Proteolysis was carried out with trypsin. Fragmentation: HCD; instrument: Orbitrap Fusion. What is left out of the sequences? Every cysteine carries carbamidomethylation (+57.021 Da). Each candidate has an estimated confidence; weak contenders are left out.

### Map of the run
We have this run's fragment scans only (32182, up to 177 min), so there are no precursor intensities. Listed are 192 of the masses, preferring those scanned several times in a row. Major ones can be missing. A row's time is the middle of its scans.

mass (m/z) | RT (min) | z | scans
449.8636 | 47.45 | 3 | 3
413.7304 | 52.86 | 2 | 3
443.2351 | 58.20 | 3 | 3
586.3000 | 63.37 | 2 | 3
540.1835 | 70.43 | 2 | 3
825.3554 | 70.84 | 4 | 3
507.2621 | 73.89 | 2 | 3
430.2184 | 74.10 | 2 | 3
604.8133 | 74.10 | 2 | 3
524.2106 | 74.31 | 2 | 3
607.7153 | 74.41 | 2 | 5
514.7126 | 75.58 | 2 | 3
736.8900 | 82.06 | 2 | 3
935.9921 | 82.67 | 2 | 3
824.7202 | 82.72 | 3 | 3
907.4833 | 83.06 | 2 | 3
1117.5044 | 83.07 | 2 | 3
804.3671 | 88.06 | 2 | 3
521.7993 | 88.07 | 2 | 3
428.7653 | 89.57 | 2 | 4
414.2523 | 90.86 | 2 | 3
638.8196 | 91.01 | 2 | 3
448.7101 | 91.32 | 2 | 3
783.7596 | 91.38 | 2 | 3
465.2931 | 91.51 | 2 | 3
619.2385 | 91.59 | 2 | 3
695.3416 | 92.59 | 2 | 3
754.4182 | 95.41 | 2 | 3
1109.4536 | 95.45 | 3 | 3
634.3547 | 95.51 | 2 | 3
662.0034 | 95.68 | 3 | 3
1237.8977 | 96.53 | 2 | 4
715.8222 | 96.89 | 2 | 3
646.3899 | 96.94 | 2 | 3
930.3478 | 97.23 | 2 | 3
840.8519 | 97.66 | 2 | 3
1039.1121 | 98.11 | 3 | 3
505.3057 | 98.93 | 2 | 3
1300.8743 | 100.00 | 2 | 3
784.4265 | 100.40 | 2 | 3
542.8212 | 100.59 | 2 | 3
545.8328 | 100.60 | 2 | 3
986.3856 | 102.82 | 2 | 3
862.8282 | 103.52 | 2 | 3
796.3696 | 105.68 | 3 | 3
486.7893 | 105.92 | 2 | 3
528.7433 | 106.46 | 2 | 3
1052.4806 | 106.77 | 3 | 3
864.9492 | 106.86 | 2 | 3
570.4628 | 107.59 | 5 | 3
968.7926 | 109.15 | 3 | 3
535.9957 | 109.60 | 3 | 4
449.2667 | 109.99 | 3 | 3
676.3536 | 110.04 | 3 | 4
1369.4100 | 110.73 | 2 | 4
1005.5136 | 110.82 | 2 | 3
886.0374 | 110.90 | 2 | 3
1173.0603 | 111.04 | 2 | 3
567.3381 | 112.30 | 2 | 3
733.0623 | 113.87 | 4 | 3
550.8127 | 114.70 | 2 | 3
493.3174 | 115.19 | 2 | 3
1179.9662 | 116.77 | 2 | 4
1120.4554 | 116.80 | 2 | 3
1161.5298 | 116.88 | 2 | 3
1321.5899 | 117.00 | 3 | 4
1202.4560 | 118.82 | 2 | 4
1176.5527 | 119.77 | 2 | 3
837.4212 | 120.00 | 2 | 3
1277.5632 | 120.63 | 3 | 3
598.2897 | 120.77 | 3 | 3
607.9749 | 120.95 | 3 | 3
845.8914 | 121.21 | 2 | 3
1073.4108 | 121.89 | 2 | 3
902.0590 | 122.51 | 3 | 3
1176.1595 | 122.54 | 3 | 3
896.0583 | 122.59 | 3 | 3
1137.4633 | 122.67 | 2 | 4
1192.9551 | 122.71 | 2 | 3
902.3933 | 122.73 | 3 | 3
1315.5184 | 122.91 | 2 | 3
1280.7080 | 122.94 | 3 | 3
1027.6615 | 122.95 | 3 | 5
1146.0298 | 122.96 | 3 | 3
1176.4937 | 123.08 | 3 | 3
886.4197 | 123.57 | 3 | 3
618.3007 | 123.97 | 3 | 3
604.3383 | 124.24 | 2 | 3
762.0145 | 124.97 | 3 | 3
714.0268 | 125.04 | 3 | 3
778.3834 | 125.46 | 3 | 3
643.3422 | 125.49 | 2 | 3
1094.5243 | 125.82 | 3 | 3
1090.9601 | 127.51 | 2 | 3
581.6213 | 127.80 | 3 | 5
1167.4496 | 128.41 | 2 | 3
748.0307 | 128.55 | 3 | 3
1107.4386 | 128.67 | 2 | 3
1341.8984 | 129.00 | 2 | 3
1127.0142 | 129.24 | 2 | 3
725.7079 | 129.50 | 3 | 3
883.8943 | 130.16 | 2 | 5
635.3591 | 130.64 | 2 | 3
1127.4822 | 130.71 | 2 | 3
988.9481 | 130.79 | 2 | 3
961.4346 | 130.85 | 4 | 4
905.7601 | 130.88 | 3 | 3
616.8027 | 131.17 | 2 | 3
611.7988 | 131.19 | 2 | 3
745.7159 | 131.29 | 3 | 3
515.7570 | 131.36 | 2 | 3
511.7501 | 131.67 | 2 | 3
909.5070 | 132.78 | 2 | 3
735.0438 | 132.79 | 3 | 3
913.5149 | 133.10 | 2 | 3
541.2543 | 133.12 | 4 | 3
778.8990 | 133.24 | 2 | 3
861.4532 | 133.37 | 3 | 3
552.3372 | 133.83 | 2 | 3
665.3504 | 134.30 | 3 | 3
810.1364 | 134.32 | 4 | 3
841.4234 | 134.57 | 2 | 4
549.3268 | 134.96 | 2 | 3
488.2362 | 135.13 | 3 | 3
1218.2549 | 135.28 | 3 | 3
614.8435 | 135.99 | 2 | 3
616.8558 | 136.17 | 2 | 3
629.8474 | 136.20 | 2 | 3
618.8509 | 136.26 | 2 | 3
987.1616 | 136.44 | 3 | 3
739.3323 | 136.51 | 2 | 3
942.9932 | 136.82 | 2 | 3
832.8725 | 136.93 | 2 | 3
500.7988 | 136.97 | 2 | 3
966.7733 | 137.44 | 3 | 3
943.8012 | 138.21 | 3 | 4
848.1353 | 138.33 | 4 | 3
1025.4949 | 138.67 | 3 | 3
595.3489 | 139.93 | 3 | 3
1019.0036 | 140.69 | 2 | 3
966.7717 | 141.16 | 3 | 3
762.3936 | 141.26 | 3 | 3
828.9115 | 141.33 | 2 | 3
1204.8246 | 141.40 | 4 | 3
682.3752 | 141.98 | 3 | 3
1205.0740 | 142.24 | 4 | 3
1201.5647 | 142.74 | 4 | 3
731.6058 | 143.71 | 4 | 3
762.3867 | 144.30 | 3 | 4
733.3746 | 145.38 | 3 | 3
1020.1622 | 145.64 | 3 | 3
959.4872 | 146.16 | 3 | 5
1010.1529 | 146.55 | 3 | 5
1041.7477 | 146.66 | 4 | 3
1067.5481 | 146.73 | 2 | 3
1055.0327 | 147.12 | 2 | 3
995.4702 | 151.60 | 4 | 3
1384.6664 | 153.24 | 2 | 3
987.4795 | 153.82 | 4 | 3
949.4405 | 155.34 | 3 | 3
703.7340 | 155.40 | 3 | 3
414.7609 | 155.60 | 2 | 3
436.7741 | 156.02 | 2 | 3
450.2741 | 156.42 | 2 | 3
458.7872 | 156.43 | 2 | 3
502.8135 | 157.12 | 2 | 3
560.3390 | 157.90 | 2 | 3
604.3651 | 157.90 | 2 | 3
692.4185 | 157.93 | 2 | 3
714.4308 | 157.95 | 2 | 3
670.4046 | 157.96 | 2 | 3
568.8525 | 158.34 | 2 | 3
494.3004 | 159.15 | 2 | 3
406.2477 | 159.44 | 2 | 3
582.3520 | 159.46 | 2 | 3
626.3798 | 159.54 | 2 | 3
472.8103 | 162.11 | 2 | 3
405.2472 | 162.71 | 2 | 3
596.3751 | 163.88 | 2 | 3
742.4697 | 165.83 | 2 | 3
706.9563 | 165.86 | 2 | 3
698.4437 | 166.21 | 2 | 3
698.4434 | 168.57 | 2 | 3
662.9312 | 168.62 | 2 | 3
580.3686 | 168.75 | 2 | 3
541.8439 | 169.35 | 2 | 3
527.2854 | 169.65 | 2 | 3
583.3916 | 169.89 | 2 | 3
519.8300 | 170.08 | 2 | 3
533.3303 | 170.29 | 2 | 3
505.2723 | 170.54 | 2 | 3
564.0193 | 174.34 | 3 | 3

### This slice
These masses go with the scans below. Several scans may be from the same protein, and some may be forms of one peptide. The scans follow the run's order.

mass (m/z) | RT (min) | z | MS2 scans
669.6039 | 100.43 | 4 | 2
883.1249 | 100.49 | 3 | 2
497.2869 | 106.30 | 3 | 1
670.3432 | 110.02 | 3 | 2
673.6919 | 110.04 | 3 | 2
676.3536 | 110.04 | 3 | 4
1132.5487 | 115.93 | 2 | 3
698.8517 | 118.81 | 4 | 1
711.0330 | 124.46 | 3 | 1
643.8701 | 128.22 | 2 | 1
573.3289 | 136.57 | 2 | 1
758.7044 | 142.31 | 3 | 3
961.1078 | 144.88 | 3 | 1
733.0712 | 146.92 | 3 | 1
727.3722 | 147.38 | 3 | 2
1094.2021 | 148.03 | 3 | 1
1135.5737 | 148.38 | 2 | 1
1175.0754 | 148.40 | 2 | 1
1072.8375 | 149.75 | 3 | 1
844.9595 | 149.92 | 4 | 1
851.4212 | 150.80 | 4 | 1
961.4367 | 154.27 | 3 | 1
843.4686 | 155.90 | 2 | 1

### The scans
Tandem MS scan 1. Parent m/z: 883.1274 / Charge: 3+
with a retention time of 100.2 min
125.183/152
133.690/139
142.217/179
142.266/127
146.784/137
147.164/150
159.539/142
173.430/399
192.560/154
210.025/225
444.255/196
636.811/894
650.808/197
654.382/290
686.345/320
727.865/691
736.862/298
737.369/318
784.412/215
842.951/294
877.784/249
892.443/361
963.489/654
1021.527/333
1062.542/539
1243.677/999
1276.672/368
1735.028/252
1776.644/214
Top candidate: VRYTQVWSHDVTIVANSTEASRK
Certainty: 90%
Matched peaks:
ion	m/z
y4-NH3	444.255
b10++	636.811
b11++	686.345
b12-H2O++	727.865
b12++	736.862
y14-NH3++	737.369
b13-H2O++	784.412
b14++	842.951
y8	892.443
y9	963.489
y10	1062.542
y12	1276.672

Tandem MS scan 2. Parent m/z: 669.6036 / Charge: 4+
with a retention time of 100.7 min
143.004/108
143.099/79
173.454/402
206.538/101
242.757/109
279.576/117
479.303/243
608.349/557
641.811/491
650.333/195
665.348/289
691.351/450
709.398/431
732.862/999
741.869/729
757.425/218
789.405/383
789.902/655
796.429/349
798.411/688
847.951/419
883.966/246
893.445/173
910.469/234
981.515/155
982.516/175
Top candidate: VR[+10.0083]YTQVWSHDVTIVANSTEASR[+10.0083]K[+8.0142]
Certainty: 99%
Matched peaks:
ion	m/z
y4	479.303
y5	608.349
b10++	641.811
precursor-NH3++++	665.348
b11++	691.351
y6	709.398
b12-H2O++	732.862
b12++	741.869
b6	757.425
b13-H2O++	789.405
b13-NH3++	789.902
y7	796.429
b13++	798.411
b14++	847.951
y8-NH3	893.445
y8	910.469
y9	981.515
y9 isotope	982.516

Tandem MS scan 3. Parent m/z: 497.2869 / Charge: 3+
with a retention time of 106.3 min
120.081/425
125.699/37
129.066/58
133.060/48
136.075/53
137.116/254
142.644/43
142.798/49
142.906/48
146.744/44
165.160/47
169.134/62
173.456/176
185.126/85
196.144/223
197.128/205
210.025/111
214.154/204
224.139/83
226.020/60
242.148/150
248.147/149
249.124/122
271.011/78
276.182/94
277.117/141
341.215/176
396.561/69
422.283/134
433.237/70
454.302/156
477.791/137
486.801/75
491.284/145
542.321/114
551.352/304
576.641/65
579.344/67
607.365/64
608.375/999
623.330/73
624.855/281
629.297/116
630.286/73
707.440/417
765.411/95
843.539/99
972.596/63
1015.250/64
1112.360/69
Top candidate: QIFEEK[+8.0142]VGPLVGR[+10.0083]
Certainty: 99%
Matched peaks:
ion	m/z
imm F	120.081
y1	185.126
a2	214.154
b2-H2O	224.139
b2	242.148
int(FE-CO)	249.124
y5++	276.182
int(FE)	277.117
y3	341.215
y8++	422.283
b7-NH3++	433.237
y4	454.302
y9-H2O++	477.791
y9++	486.801
precursor-H2O+++	491.284
y10-H2O++	542.321
y5	551.352
y6	608.375
b11++	624.855
b5-H2O	629.297
b5-NH3	630.286
y7	707.440
b6-H2O	765.411
y8	843.539
y9	972.596

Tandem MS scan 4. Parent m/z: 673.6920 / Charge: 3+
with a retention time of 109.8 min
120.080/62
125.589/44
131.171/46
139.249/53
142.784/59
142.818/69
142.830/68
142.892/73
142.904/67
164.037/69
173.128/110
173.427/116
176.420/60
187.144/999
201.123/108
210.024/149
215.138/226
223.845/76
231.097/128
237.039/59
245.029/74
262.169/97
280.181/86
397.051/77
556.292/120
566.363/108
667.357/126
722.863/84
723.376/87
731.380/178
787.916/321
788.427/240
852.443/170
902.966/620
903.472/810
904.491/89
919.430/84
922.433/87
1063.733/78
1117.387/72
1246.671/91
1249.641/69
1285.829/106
Top candidate: TLTEIQSTADR[+6.0201]QIFEEK[+4.0251]
Certainty: 99%
Matched peaks:
ion	m/z
imm F	120.080
a2	187.144
b2	215.138
int(TE)	231.097
y2-H2O	262.169
y2	280.181
y4	556.292
y11++	667.357
y12-NH3++	722.863
b13-H2O++	723.376
y12++	731.380
y13++	787.916
y14++	852.443
y15++	902.966
y15++ isotope	903.472
y10	1246.671

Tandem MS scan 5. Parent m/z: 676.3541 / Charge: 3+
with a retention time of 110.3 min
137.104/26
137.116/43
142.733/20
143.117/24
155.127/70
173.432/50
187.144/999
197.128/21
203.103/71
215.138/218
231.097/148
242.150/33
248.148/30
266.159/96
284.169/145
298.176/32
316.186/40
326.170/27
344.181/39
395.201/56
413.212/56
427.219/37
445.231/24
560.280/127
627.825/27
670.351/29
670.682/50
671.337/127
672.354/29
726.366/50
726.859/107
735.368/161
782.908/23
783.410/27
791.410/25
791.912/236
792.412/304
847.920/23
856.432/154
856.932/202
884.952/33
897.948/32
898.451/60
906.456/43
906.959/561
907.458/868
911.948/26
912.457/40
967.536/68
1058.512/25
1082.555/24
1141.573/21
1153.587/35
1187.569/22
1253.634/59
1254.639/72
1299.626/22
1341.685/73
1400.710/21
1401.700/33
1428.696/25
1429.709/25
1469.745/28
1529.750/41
Relative to scan 4, the neutral mass is about 7.99 Da heavier. Shared peaks include that scan's b2. Moved by the same mass, divided by the ion's charge: scan 4's y10 to 1254.639, y11++ to 671.337, y12++ to 735.368, y13++ to 791.912, y14++ to 856.432.
Top candidate: TLTEIQSTADR[+10.0083]QIFEEK[+8.0142]
Certainty: 99%
Matched peaks:
ion	m/z
y1-H2O	137.116
y1	155.127
a2	187.144
b2-H2O	197.128
int(TE-CO)	203.103
b2	215.138
int(TE)	231.097
int(IQ)	242.150
y2-H2O	266.159
y2	284.169
b3-H2O	298.176
b3	316.186
int(LTE-H2O)	326.170
int(LTE)	344.181
y3-H2O	395.201
y3	413.212
b4-H2O	427.219
b4	445.231
y4	560.280
y10++	627.825
precursor-H2O+++	670.351
precursor-NH3+++	670.682
y11++	671.337
y12-H2O++	726.366
y12-NH3++	726.859
y12++	735.368
y13-H2O++	782.908
y6-H2O	783.410
y13++	791.912
y13++ isotope	792.412
y14-NH3++	847.920
y14++	856.432
y14++ isotope	856.932
y15-H2O++	897.948
y15-NH3++	898.451
y15++	906.959
y15++ isotope	907.458
y7	967.536
y8	1082.555
y9	1153.587
y10	1254.639
y11	1341.685
y12	1469.745

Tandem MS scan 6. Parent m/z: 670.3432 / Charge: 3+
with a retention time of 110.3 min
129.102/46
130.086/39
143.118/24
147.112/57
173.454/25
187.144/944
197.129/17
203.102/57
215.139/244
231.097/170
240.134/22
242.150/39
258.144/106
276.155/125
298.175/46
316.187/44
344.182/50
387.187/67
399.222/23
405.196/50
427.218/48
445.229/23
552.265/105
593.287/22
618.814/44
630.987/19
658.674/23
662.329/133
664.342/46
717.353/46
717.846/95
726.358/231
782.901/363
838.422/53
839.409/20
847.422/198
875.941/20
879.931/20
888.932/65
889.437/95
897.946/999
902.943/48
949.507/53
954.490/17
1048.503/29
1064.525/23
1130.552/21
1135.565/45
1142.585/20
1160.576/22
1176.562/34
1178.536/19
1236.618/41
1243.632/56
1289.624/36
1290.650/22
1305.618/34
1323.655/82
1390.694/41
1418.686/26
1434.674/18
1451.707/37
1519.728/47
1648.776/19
Against scan 4, the neutral mass is about 10.05 Da lighter. Recurring here: that scan's b2. Moved by the same mass, divided by the ion's charge: that scan's y10 to 1236.618, y11++ to 662.329, y12++ to 726.358, y13++ to 782.901, y14++ to 847.422.
Top candidate: TLTEIQSTADRQIFEEK
Certainty: 99%
Matched peaks:
ion	m/z
y1-H2O	129.102
y1-NH3	130.086
y1	147.112
a2	187.144
b2-H2O	197.129
y3++	203.102
b2	215.139
int(TE)	231.097
int(IQ)	242.150
y2-H2O	258.144
y2	276.155
b3-H2O	298.175
b3	316.187
int(LTE)	344.182
y3-H2O	387.187
y3	405.196
b4-H2O	427.218
b4	445.229
y4	552.265
y10++	618.814
y11++	662.329
precursor-H2O+++	664.342
y12-H2O++	717.353
y12-NH3++	717.846
y12++	726.358
y13++	782.901
y14-H2O++	838.422
y14++	847.422
y15-H2O++	888.932
y15-NH3++	889.437
y15++	897.946
y7	949.507
y16++	954.490
y9	1135.565
y10	1236.618
y11	1323.655
y12-NH3	1434.674
y12	1451.707

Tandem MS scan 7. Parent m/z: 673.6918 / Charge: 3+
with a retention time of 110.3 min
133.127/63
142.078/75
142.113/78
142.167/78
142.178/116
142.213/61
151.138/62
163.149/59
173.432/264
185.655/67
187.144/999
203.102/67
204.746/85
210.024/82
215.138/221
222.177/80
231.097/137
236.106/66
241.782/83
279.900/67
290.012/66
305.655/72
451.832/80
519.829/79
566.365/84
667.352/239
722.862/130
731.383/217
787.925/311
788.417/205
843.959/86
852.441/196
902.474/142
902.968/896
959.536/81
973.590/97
Same precursor as scan 4. Shared peaks include scan 4's b2, y11++, y12++, y13++, y14++ and y15++.
Top candidate: TLTEIQSTADR[+6.0201]QIFEEK[+4.0251]
Certainty: 90%
Matched peaks:
ion	m/z
y1-H2O	133.127
y1	151.138
a2	187.144
int(TE-CO)	203.102
b2	215.138
int(TE)	231.097
y11++	667.352
y12-NH3++	722.862
y12++	731.383
y13++	787.925
y14++	852.441
y15++	902.968

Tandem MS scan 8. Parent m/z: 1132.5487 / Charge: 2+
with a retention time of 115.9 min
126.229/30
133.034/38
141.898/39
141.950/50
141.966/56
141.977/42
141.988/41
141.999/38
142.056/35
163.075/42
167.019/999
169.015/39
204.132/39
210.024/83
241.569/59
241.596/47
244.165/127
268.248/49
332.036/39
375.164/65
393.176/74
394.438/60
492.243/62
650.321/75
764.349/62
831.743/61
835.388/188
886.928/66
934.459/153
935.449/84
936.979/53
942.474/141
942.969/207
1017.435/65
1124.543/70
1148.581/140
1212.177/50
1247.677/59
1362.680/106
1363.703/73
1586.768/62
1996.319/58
Top candidate: YTQVWSHDVTIVANSTEASR
Certainty: 99%
Matched peaks:
ion	m/z
b3-H2O	375.164
b3	393.176
b4	492.243
y7	764.349
y8	835.388
y16++	886.928
y9	934.459
b8	1017.435
y11	1148.581
y13	1362.680
y15	1586.768

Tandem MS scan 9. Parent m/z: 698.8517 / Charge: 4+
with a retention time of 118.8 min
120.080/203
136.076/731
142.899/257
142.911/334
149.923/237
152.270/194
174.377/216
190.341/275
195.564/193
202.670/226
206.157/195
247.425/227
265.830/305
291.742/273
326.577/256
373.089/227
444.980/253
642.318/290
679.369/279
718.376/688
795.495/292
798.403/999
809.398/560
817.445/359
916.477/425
Top candidate: LRAEGDGVYTLNDEKQWVNTVAGEK
Certainty: 90%
Matched peaks:
ion	m/z
imm Y	136.076
b6	642.318
y7	718.376
b8	798.403
y14++	809.398
y8	817.445
y16++	916.477

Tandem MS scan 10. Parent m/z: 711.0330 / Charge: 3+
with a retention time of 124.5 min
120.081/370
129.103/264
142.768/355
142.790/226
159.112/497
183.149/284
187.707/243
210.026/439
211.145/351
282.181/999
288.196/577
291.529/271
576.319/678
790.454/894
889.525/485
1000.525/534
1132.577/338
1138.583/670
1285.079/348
Top candidate: PLAPGSAAQTNSM[+15.9949]VTLGCLVK
Certainty: 55%
Next best: PLAP[+15.9949]GSAAQTNSMVTLGCLVK, probability 30%
Matched peaks (first sequence):
ion	m/z
y1-H2O	129.103
a2	183.149
b2	211.145
b3	282.181
y5	576.319
y7	790.454
y8	889.525

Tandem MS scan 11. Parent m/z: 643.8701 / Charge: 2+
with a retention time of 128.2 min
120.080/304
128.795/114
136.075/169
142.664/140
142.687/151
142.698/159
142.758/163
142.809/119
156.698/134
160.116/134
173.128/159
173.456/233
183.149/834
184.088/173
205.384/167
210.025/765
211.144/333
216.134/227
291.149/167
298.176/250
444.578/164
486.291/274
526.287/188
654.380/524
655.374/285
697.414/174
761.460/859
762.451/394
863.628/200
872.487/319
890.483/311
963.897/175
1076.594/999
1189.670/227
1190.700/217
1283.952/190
Top candidate: PLSVEPALGIYK
Certainty: 80%
Next best: none of these, probability 20%
Matched peaks:
ion	m/z
imm Y	136.075
a2	183.149
b2	211.144
b3	298.176
b5	526.287
y7	761.460
y8-H2O	872.487
y8	890.483
y10	1076.594
y11	1189.670

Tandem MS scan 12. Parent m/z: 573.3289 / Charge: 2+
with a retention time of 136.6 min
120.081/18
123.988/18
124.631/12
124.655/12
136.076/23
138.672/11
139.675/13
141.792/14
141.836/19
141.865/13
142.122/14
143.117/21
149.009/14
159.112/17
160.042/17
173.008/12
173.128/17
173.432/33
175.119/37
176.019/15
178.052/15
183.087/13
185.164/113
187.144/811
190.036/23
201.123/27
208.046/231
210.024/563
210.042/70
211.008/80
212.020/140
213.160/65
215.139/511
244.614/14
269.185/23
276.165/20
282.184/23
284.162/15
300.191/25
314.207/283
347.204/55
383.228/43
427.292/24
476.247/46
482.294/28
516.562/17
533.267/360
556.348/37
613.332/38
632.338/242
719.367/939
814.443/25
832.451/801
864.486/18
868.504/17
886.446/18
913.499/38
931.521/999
Top candidate: TIVLSVGEATR
Certainty: 99%
Matched peaks:
ion	m/z
int(LS-CO)	173.128
y1	175.119
int(IV-CO)	185.164
a2	187.144
int(LS)	201.123
int(IV)	213.160
b2	215.139
y2	276.165
int(VLS)	300.191
b3	314.207
y3	347.204
b4	427.292
y4	476.247
y5	533.267
y6	632.338
y7	719.367
y8-H2O	814.443
y8	832.451
y9	931.521

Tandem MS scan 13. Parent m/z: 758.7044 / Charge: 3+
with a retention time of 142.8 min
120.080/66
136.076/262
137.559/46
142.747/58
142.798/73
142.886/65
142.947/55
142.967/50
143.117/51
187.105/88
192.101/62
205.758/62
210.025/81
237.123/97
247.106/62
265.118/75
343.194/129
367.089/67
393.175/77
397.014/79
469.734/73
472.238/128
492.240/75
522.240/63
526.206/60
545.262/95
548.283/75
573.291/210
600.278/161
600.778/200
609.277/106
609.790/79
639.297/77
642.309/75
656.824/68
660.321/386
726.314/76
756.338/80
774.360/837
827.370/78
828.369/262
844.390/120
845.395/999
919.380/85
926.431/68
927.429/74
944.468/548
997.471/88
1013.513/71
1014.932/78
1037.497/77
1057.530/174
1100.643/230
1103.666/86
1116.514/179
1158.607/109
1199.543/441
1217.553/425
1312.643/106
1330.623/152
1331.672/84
Against scan 8, this peptide measures about 10.01 Da heavier. The peaks in common include that scan's b3 and b4. Moved by the same mass: that scan's y7 to 774.360, y8 to 845.395, y9 to 944.468, y11 to 1158.607.
Top candidate: YTQVWSHDVTIVANSTEASR[+10.0083]
Certainty: 99%
Matched peaks:
ion	m/z
imm Y	136.076
a2	237.123
b2-H2O	247.106
b2	265.118
y3	343.194
b3	393.175
y4	472.238
b4	492.240
int(WSHD)	526.206
y5	573.291
b10-H2O++	600.278
b10-NH3++	600.778
b10++	609.277
y6-H2O	642.309
b11-H2O++	656.824
y6	660.321
y7-H2O	756.338
y7	774.360
y8-NH3	828.369
y8	845.395
y9-NH3	927.429
y9	944.468
b9	1116.514
y11	1158.607
b10-H2O	1199.543
b10	1217.553
b11-H2O	1312.643
b11	1330.623

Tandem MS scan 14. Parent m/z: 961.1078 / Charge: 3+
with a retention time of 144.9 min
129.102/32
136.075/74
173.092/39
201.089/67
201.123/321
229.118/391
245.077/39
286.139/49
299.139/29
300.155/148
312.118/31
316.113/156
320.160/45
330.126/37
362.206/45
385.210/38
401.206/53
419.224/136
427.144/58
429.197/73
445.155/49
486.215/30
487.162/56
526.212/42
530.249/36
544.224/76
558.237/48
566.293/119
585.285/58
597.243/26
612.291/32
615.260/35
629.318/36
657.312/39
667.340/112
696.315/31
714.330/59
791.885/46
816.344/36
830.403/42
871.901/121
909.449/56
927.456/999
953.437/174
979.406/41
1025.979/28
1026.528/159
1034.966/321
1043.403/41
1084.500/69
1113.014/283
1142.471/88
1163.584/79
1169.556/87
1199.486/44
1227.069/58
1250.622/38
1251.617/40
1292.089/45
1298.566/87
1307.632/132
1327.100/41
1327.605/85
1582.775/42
Top candidate: VEAEDLGVYYCFQGSHVPYTFGGGTK
Certainty: 99%
Matched peaks:
ion	m/z
y1-H2O	129.102
imm Y	136.075
y4-NH3++	173.092
int(EA)	201.089
a2	201.123
b2	229.118
int(ED)	245.077
int(DLG)	286.139
b3	300.155
int(AED)	316.113
int(GVY)	320.160
y4	362.206
int(DLGV)	385.210
a4	401.206
y5	419.224
b4	429.197
int(EAED)	445.155
int(YYC)	487.162
b5-H2O	526.212
b5	544.224
y6	566.293
a6	629.318
b6	657.312
y7	667.340
b7-H2O	696.315
b7	714.330
y15++	791.885
y8	830.403
y16++	871.901
y9-H2O	909.449
y9	927.456
y17++	953.437
y10	1026.528
y18++	1034.966
y19++	1084.500
y20++	1113.014
y11	1163.584
y21++	1169.556
y22++	1227.069
y12	1250.622
y12 isotope	1251.617
y13	1307.632
y24++	1327.100
y24++ isotope	1327.605
y15	1582.775

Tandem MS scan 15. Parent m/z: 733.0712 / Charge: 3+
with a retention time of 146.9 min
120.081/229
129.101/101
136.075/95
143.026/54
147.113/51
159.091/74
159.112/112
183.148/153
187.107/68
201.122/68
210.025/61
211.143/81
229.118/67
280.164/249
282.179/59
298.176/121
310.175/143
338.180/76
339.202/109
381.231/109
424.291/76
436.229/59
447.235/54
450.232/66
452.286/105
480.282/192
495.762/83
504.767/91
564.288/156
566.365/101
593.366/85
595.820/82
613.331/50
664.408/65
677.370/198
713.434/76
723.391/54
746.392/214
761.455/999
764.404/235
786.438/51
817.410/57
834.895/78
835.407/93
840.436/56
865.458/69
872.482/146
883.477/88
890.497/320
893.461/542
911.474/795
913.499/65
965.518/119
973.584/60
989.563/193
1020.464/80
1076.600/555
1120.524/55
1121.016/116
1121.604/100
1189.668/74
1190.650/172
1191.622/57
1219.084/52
Top candidate: AGGLHQLSFPLSVEPALGIYK
Certainty: 99%
Matched peaks:
ion	m/z
imm F	120.081
y1-H2O	129.101
imm Y	136.075
y1	147.113
int(SV-CO)	159.112
int(PL-CO)	183.148
int(SV)	187.107
int(LS)	201.122
int(PL)	211.143
int(VE)	229.118
int(PLS-H2O)	280.164
int(PAL)	282.179
int(PLS)	298.176
y2	310.175
int(PALG)	339.202
y7++	381.231
b5	436.229
b9-H2O++	447.235
int(PALGI)	452.286
y4	480.282
b10-H2O++	495.762
b10++	504.767
b6	564.288
y5	593.366
b12-H2O++	595.820
y6	664.408
b7	677.370
b8-H2O	746.392
y7	761.455
b8	764.404
y8-H2O	872.482
a9	883.477
y8	890.497
b9-H2O	893.461
b9	911.474
y9	989.563
y10	1076.600
b11	1121.604
y11	1189.668
b12-NH3	1191.622

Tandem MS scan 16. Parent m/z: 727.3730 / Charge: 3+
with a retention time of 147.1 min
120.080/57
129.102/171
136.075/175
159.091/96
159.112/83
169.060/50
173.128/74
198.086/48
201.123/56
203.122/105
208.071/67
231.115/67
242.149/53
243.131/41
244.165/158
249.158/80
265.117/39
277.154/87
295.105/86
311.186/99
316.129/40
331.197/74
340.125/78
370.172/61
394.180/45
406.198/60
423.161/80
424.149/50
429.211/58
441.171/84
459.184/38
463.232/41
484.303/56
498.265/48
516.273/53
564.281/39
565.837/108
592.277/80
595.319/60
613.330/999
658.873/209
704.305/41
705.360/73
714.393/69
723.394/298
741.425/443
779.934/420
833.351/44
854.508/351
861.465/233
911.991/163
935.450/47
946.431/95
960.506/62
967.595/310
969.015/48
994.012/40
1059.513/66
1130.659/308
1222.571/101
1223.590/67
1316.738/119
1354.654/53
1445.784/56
Top candidate: NQKNYLAWYQQKPGQSPK with an M+2 precursor
Certainty: 45%
Next best: N[+0.9840]QKNYLAWYQQKPGQSPK with an M+1 precursor, probability 15%; NQKN[+0.9840]YLAWYQQKPGQSPK with an M+1 precursor, probability 10%; none of these, probability 30%
Matched peaks (first sequence):
ion	m/z
y1-H2O	129.102
imm Y	136.075
imm W	159.091
y2	244.165
y3	331.197
int(PGQS)	370.172
y5-H2O	498.265
y5	516.273
y6-H2O	595.319
y6	613.330
y7	741.425

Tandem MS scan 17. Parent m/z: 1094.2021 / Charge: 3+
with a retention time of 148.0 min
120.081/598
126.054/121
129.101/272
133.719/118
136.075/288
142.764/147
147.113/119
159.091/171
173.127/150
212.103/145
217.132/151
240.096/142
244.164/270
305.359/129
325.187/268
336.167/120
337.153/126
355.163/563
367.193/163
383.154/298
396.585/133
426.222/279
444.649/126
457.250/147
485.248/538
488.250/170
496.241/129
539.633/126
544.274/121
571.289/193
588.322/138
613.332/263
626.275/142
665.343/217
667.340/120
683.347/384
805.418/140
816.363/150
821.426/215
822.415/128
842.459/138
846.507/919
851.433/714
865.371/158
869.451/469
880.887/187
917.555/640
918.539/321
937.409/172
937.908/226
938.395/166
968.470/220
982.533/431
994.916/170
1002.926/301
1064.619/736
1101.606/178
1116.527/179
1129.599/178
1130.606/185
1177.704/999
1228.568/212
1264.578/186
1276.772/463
Top candidate: NTQNLLHM[+15.9949]PYGCGEQNMVLFAPNIYVLK
Certainty: 90%
Matched peaks:
ion	m/z
imm F	120.081
y1-H2O	129.101
imm Y	136.075
y1	147.113
int(PNI)	325.187
int(PNIY)	488.250
b5	571.289
b6-NH3	667.340
b14++	816.363
b7	821.426
y7	846.507
y8	917.555
b16++	937.409
b16++ isotope	937.908
b8	968.470
b17++	1002.926
y9	1064.619
y10	1177.704
b10	1228.568
y11	1276.772

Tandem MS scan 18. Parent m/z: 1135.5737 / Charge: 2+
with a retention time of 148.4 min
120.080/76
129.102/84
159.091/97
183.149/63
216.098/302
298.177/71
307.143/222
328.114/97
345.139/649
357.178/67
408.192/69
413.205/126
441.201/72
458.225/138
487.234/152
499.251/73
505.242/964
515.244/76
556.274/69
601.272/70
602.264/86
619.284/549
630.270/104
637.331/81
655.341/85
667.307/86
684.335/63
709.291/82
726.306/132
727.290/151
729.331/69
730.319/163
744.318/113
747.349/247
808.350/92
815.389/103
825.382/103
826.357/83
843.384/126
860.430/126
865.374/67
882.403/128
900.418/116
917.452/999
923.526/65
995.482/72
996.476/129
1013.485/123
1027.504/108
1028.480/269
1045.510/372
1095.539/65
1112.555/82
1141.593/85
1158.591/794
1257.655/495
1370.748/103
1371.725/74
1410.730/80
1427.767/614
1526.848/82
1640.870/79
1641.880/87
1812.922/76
Top candidate: TNELGDGGVGLVLQGLQNPTCK
Certainty: 99%
Matched peaks:
ion	m/z
y1-H2O	129.102
b2	216.098
y2	307.143
b3-NH3	328.114
b3	345.139
int(NEL)	357.178
y3	408.192
b4-NH3	441.201
b4	458.225
y4-H2O	487.234
y4	505.242
b5	515.244
y5-H2O	601.272
y5-NH3	602.264
y5	619.284
b6	630.270
b8-H2O	726.306
b8-NH3	727.290
y6-H2O	729.331
y6-NH3	730.319
b8	744.318
y6	747.349
a9	815.389
b9-H2O	825.382
b9-NH3	826.357
b9	843.384
y7	860.430
b10-H2O	882.403
b10	900.418
y8	917.452
b11-H2O	995.482
b11-NH3	996.476
b11	1013.485
y9-H2O	1027.504
y9-NH3	1028.480
y9	1045.510
b12-NH3	1095.539
b12	1112.555
y10	1158.591
y11	1257.655
y12	1370.748
b15	1410.730
y13	1427.767
y14	1526.848
y16	1640.870
y16 isotope	1641.880
y18	1812.922

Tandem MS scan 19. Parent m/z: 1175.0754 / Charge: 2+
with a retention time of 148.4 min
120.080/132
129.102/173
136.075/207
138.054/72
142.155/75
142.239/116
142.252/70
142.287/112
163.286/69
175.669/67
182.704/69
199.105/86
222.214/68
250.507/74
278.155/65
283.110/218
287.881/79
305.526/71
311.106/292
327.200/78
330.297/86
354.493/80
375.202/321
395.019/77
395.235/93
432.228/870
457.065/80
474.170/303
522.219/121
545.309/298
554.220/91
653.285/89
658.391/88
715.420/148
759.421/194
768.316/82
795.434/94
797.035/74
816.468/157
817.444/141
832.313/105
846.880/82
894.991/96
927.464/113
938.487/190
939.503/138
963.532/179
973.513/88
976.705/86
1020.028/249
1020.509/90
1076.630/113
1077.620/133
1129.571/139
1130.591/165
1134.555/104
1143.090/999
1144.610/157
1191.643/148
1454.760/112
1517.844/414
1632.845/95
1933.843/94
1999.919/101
Top candidate: M[+15.9949]YYSGVDPTKDIFTGLIGPMK
Certainty: 99%
Matched peaks:
ion	m/z
imm F	120.080
y1-H2O	129.102
imm Y	136.075
int(PT)	199.105
y2	278.155
a2	283.110
b2	311.106
int(PTK)	327.200
y3	375.202
y4	432.228
b3	474.170
y5	545.309
b5-CH4SO	554.220
y6	658.391
y7	715.420
y14++	759.421
b7-CH4SO	768.316
y8	816.468
b7	832.313
y17++	894.991
y18++	938.487
y9	963.532
y19++	1020.028
y10	1076.630
y11	1191.643
y14	1517.844
y15	1632.845

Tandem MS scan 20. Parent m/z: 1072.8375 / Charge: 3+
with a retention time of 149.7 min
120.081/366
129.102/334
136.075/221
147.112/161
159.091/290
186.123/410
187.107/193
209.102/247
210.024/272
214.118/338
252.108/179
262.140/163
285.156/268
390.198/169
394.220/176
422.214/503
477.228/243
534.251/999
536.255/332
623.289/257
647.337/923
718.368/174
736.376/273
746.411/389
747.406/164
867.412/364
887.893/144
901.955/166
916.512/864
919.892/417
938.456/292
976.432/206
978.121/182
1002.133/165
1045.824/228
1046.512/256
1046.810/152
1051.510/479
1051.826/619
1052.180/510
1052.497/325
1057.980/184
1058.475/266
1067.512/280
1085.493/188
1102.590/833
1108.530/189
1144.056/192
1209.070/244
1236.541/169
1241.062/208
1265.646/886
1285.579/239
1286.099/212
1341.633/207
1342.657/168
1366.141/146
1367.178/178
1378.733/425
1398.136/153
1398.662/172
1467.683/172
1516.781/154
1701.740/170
Top candidate: NVAHNSLMAM[+15.9949]AEETGEHLYWGLVLGSQDK
Certainty: 99%
Matched peaks:
ion	m/z
y1-H2O	129.102
imm Y	136.075
y1	147.112
imm W	159.091
a2	186.123
int(AH)	209.102
b2	214.118
int(HN)	252.108
y2	262.140
b3	285.156
y3	390.198
a4	394.220
b4	422.214
y4	477.228
y5	534.251
b5	536.255
b6	623.289
y6	647.337
b7-H2O	718.368
b7	736.376
y7	746.411
b8	867.412
y16++	901.955
y9	916.512
b17++	919.892
b9	938.456
b18++	976.432
y26+++	978.121
precursor-CH4SO+++	1051.510
b19++	1057.980
b19++ isotope	1058.475
b10	1085.493
y10	1102.590
y22-CH4SO++	1209.070
y22++	1241.062
y11	1265.646
b12	1285.579
y12	1378.733
y25++	1398.136
b16	1701.740

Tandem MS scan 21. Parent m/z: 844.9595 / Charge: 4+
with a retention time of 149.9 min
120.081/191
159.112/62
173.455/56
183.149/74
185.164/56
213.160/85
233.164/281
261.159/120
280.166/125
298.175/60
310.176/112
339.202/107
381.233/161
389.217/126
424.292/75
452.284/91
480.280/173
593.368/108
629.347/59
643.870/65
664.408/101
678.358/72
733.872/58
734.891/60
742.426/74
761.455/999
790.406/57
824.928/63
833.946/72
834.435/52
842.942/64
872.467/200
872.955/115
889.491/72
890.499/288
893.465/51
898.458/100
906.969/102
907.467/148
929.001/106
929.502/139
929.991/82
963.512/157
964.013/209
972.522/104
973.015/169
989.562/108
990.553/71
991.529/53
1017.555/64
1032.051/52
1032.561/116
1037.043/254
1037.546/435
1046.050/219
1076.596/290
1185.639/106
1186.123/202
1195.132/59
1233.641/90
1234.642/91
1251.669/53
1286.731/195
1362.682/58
Against scan 15, the neutral mass is about 1179.62 Da heavier. Recurring here: that scan's y4, y5, y6, y7, y7++, y8, y9 and y10.
Top candidate: IFQWQNIHLAGGLHQLSFPLSVEPALGIYK
Certainty: 99%
Matched peaks:
ion	m/z
imm F	120.081
a2	233.164
b2	261.159
int(PLS-H2O)	280.166
int(PLS)	298.175
y2	310.176
int(PALG)	339.202
y7++	381.233
b3	389.217
int(PALGI)	452.284
y4	480.280
y5	593.368
y12++	643.870
y6	664.408
y7	761.455
b15++	872.467
y8	890.499
b16++	929.001
b16++ isotope	929.502
b17-H2O++	963.512
b17-NH3++	964.013
b17++	972.522
y9	989.562
b18-H2O++	1037.043
b18-NH3++	1037.546
b18++	1046.050
y10	1076.596
b21-H2O++	1185.639
b21-NH3++	1186.123
b10-H2O	1233.641
b10-NH3	1234.642
b10	1251.669
y12	1286.731

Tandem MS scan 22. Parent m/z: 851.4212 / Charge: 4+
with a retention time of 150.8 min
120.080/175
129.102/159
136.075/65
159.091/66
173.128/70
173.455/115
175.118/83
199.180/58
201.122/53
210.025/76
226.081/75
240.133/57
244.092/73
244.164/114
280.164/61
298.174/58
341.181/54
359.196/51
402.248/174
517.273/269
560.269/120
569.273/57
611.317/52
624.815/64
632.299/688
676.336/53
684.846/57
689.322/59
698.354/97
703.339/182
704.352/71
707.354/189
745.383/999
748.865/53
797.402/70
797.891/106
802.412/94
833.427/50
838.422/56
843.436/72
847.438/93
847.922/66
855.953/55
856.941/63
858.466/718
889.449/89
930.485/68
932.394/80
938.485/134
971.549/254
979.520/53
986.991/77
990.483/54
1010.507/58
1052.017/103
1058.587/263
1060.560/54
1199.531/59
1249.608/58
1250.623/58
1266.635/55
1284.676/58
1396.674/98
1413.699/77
Top candidate: QKDVDKEFYLFPTVFDENESLLLDDNIR
Certainty: 99%
Matched peaks:
ion	m/z
b2-H2O++	120.080
imm Y	136.075
int(TV-CO)	173.128
y1	175.118
int(TV)	201.122
int(EN-H2O)	226.081
b2-NH3	240.133
int(EN)	244.092
int(PTV-H2O)	280.164
int(PTV)	298.174
y3	402.248
y4	517.273
int(PTVFD)	560.269
b10-H2O++	624.815
y5	632.299
b11-H2O++	698.354
b11++	707.354
y6	745.383
b13-H2O++	797.402
b13-NH3++	797.891
b14-NH3++	847.438
b14++	855.953
y7	858.466
y8	971.549
b16++	986.991
b8	990.483
y9	1058.587
b10-NH3	1249.608
b10	1266.635
b11-NH3	1396.674
b11	1413.699

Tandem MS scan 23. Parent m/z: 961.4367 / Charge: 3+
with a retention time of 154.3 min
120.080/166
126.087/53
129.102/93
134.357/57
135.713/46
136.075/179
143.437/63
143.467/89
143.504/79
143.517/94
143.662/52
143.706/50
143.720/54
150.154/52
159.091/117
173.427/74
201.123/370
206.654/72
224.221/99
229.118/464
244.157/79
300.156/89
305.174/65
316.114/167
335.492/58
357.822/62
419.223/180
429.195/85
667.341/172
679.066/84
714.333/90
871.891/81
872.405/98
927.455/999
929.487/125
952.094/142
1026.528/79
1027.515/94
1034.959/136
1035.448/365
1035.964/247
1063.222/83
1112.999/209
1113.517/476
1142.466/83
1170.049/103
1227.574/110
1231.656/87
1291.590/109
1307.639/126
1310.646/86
Compared with scan 14, the neutral mass is about 0.99 Da heavier. The peaks in common include scan 14's b3, b4, b7, y5, y7, y9, y10 and y13. Shifted by that mass, divided by the ion's charge: that scan's y16++ to 872.405, y18++ to 1035.448, y20++ to 1113.517, y21++ to 1170.049, y22++ to 1227.574.
Top candidate: VEAEDLGVYYCFQ[+0.9840]GSHVPYTFGGGTK
Certainty: 85%
Next best: VEAEDLGVYYCFQGSHVPYTFGGGTK with an M+1 precursor, probability 5%
Matched peaks (first sequence):
ion	m/z
imm F	120.080
y1-H2O	129.102
imm Y	136.075
a2	201.123
b2	229.118
b3	300.156
int(AED)	316.114
y5	419.223
b4	429.195
y7	667.341
b7	714.333
y16++	872.405
y9	927.455
y10	1026.528
y18++	1035.448
y20++	1113.517
y21++	1170.049
y22++	1227.574
y13	1307.639

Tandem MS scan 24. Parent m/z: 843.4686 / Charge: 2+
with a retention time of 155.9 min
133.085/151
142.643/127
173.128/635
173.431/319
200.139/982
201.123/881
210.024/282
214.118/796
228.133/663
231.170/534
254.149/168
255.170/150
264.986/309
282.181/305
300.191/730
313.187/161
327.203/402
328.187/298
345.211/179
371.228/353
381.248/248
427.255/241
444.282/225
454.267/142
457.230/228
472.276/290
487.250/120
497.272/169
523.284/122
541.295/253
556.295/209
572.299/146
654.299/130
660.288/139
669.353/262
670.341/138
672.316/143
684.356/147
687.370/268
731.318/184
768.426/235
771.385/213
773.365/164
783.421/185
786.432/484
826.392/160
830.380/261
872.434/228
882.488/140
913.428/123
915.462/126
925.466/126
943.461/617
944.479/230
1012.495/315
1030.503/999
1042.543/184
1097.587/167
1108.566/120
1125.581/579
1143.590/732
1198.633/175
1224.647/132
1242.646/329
Top candidate: SLVATSQVEDLVVNLV
Certainty: 99%
Matched peaks:
ion	m/z
a2	173.128
int(QV-CO)	200.139
b2	201.123
int(VN)	214.118
int(QV)	228.133
y2	231.170
b3-H2O	282.181
b3	300.191
int(VVN)	313.187
y3-H2O	327.203
y3-NH3	328.187
y3	345.211
b4	371.228
y4-NH3	427.255
y4	444.282
b5-H2O	454.267
int(VEDL)	457.230
b5	472.276
b6-H2O	541.295
b7-H2O	669.353
b7-NH3	670.341
b7	687.370
b8-H2O	768.426
b8	786.432
y8-H2O	882.488
b9	915.462
b10-H2O	1012.495
b10	1030.503
b11-H2O	1125.581
b11	1143.590
b12-H2O	1224.647
b12	1242.646

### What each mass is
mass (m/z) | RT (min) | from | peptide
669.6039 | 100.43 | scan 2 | VR[+10.0083]YTQVWSHDVTIVANSTEASR[+10.0083]K[+8.0142]
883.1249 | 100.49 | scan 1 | VRYTQVWSHDVTIVANSTEASRK
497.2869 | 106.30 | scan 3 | QIFEEK[+8.0142]VGPLVGR[+10.0083]
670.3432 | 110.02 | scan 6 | TLTEIQSTADRQIFEEK
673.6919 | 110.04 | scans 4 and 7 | TLTEIQSTADR[+6.0201]QIFEEK[+4.0251]
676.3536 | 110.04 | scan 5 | TLTEIQSTADR[+10.0083]QIFEEK[+8.0142]
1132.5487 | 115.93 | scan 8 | YTQVWSHDVTIVANSTEASR
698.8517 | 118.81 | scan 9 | LRAEGDGVYTLNDEKQWVNTVAGEK
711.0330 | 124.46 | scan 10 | PLAPGSAAQTNSM[+15.9949]VTLGCLVK (site uncertain)
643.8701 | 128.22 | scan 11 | PLSVEPALGIYK (uncertain)
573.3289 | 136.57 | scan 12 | TIVLSVGEATR
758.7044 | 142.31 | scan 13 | YTQVWSHDVTIVANSTEASR[+10.0083]
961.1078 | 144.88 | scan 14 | VEAEDLGVYYCFQGSHVPYTFGGGTK
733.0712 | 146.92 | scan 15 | AGGLHQLSFPLSVEPALGIYK
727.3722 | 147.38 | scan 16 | NQKNYLAWYQQKPGQSPK with an M+2 precursor (only a guess)
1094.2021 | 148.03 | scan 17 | NTQNLLHM[+15.9949]PYGCGEQNMVLFAPNIYVLK
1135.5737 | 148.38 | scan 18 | TNELGDGGVGLVLQGLQNPTCK
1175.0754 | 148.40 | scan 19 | M[+15.9949]YYSGVDPTKDIFTGLIGPMK
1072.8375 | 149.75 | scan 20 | NVAHNSLMAM[+15.9949]AEETGEHLYWGLVLGSQDK
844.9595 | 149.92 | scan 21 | IFQWQNIHLAGGLHQLSFPLSVEPALGIYK
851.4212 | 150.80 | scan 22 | QKDVDKEFYLFPTVFDENESLLLDDNIR
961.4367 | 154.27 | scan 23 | VEAEDLGVYYCFQ[+0.9840]GSHVPYTFGGGTK
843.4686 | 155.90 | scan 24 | SLVATSQVEDLVVNLV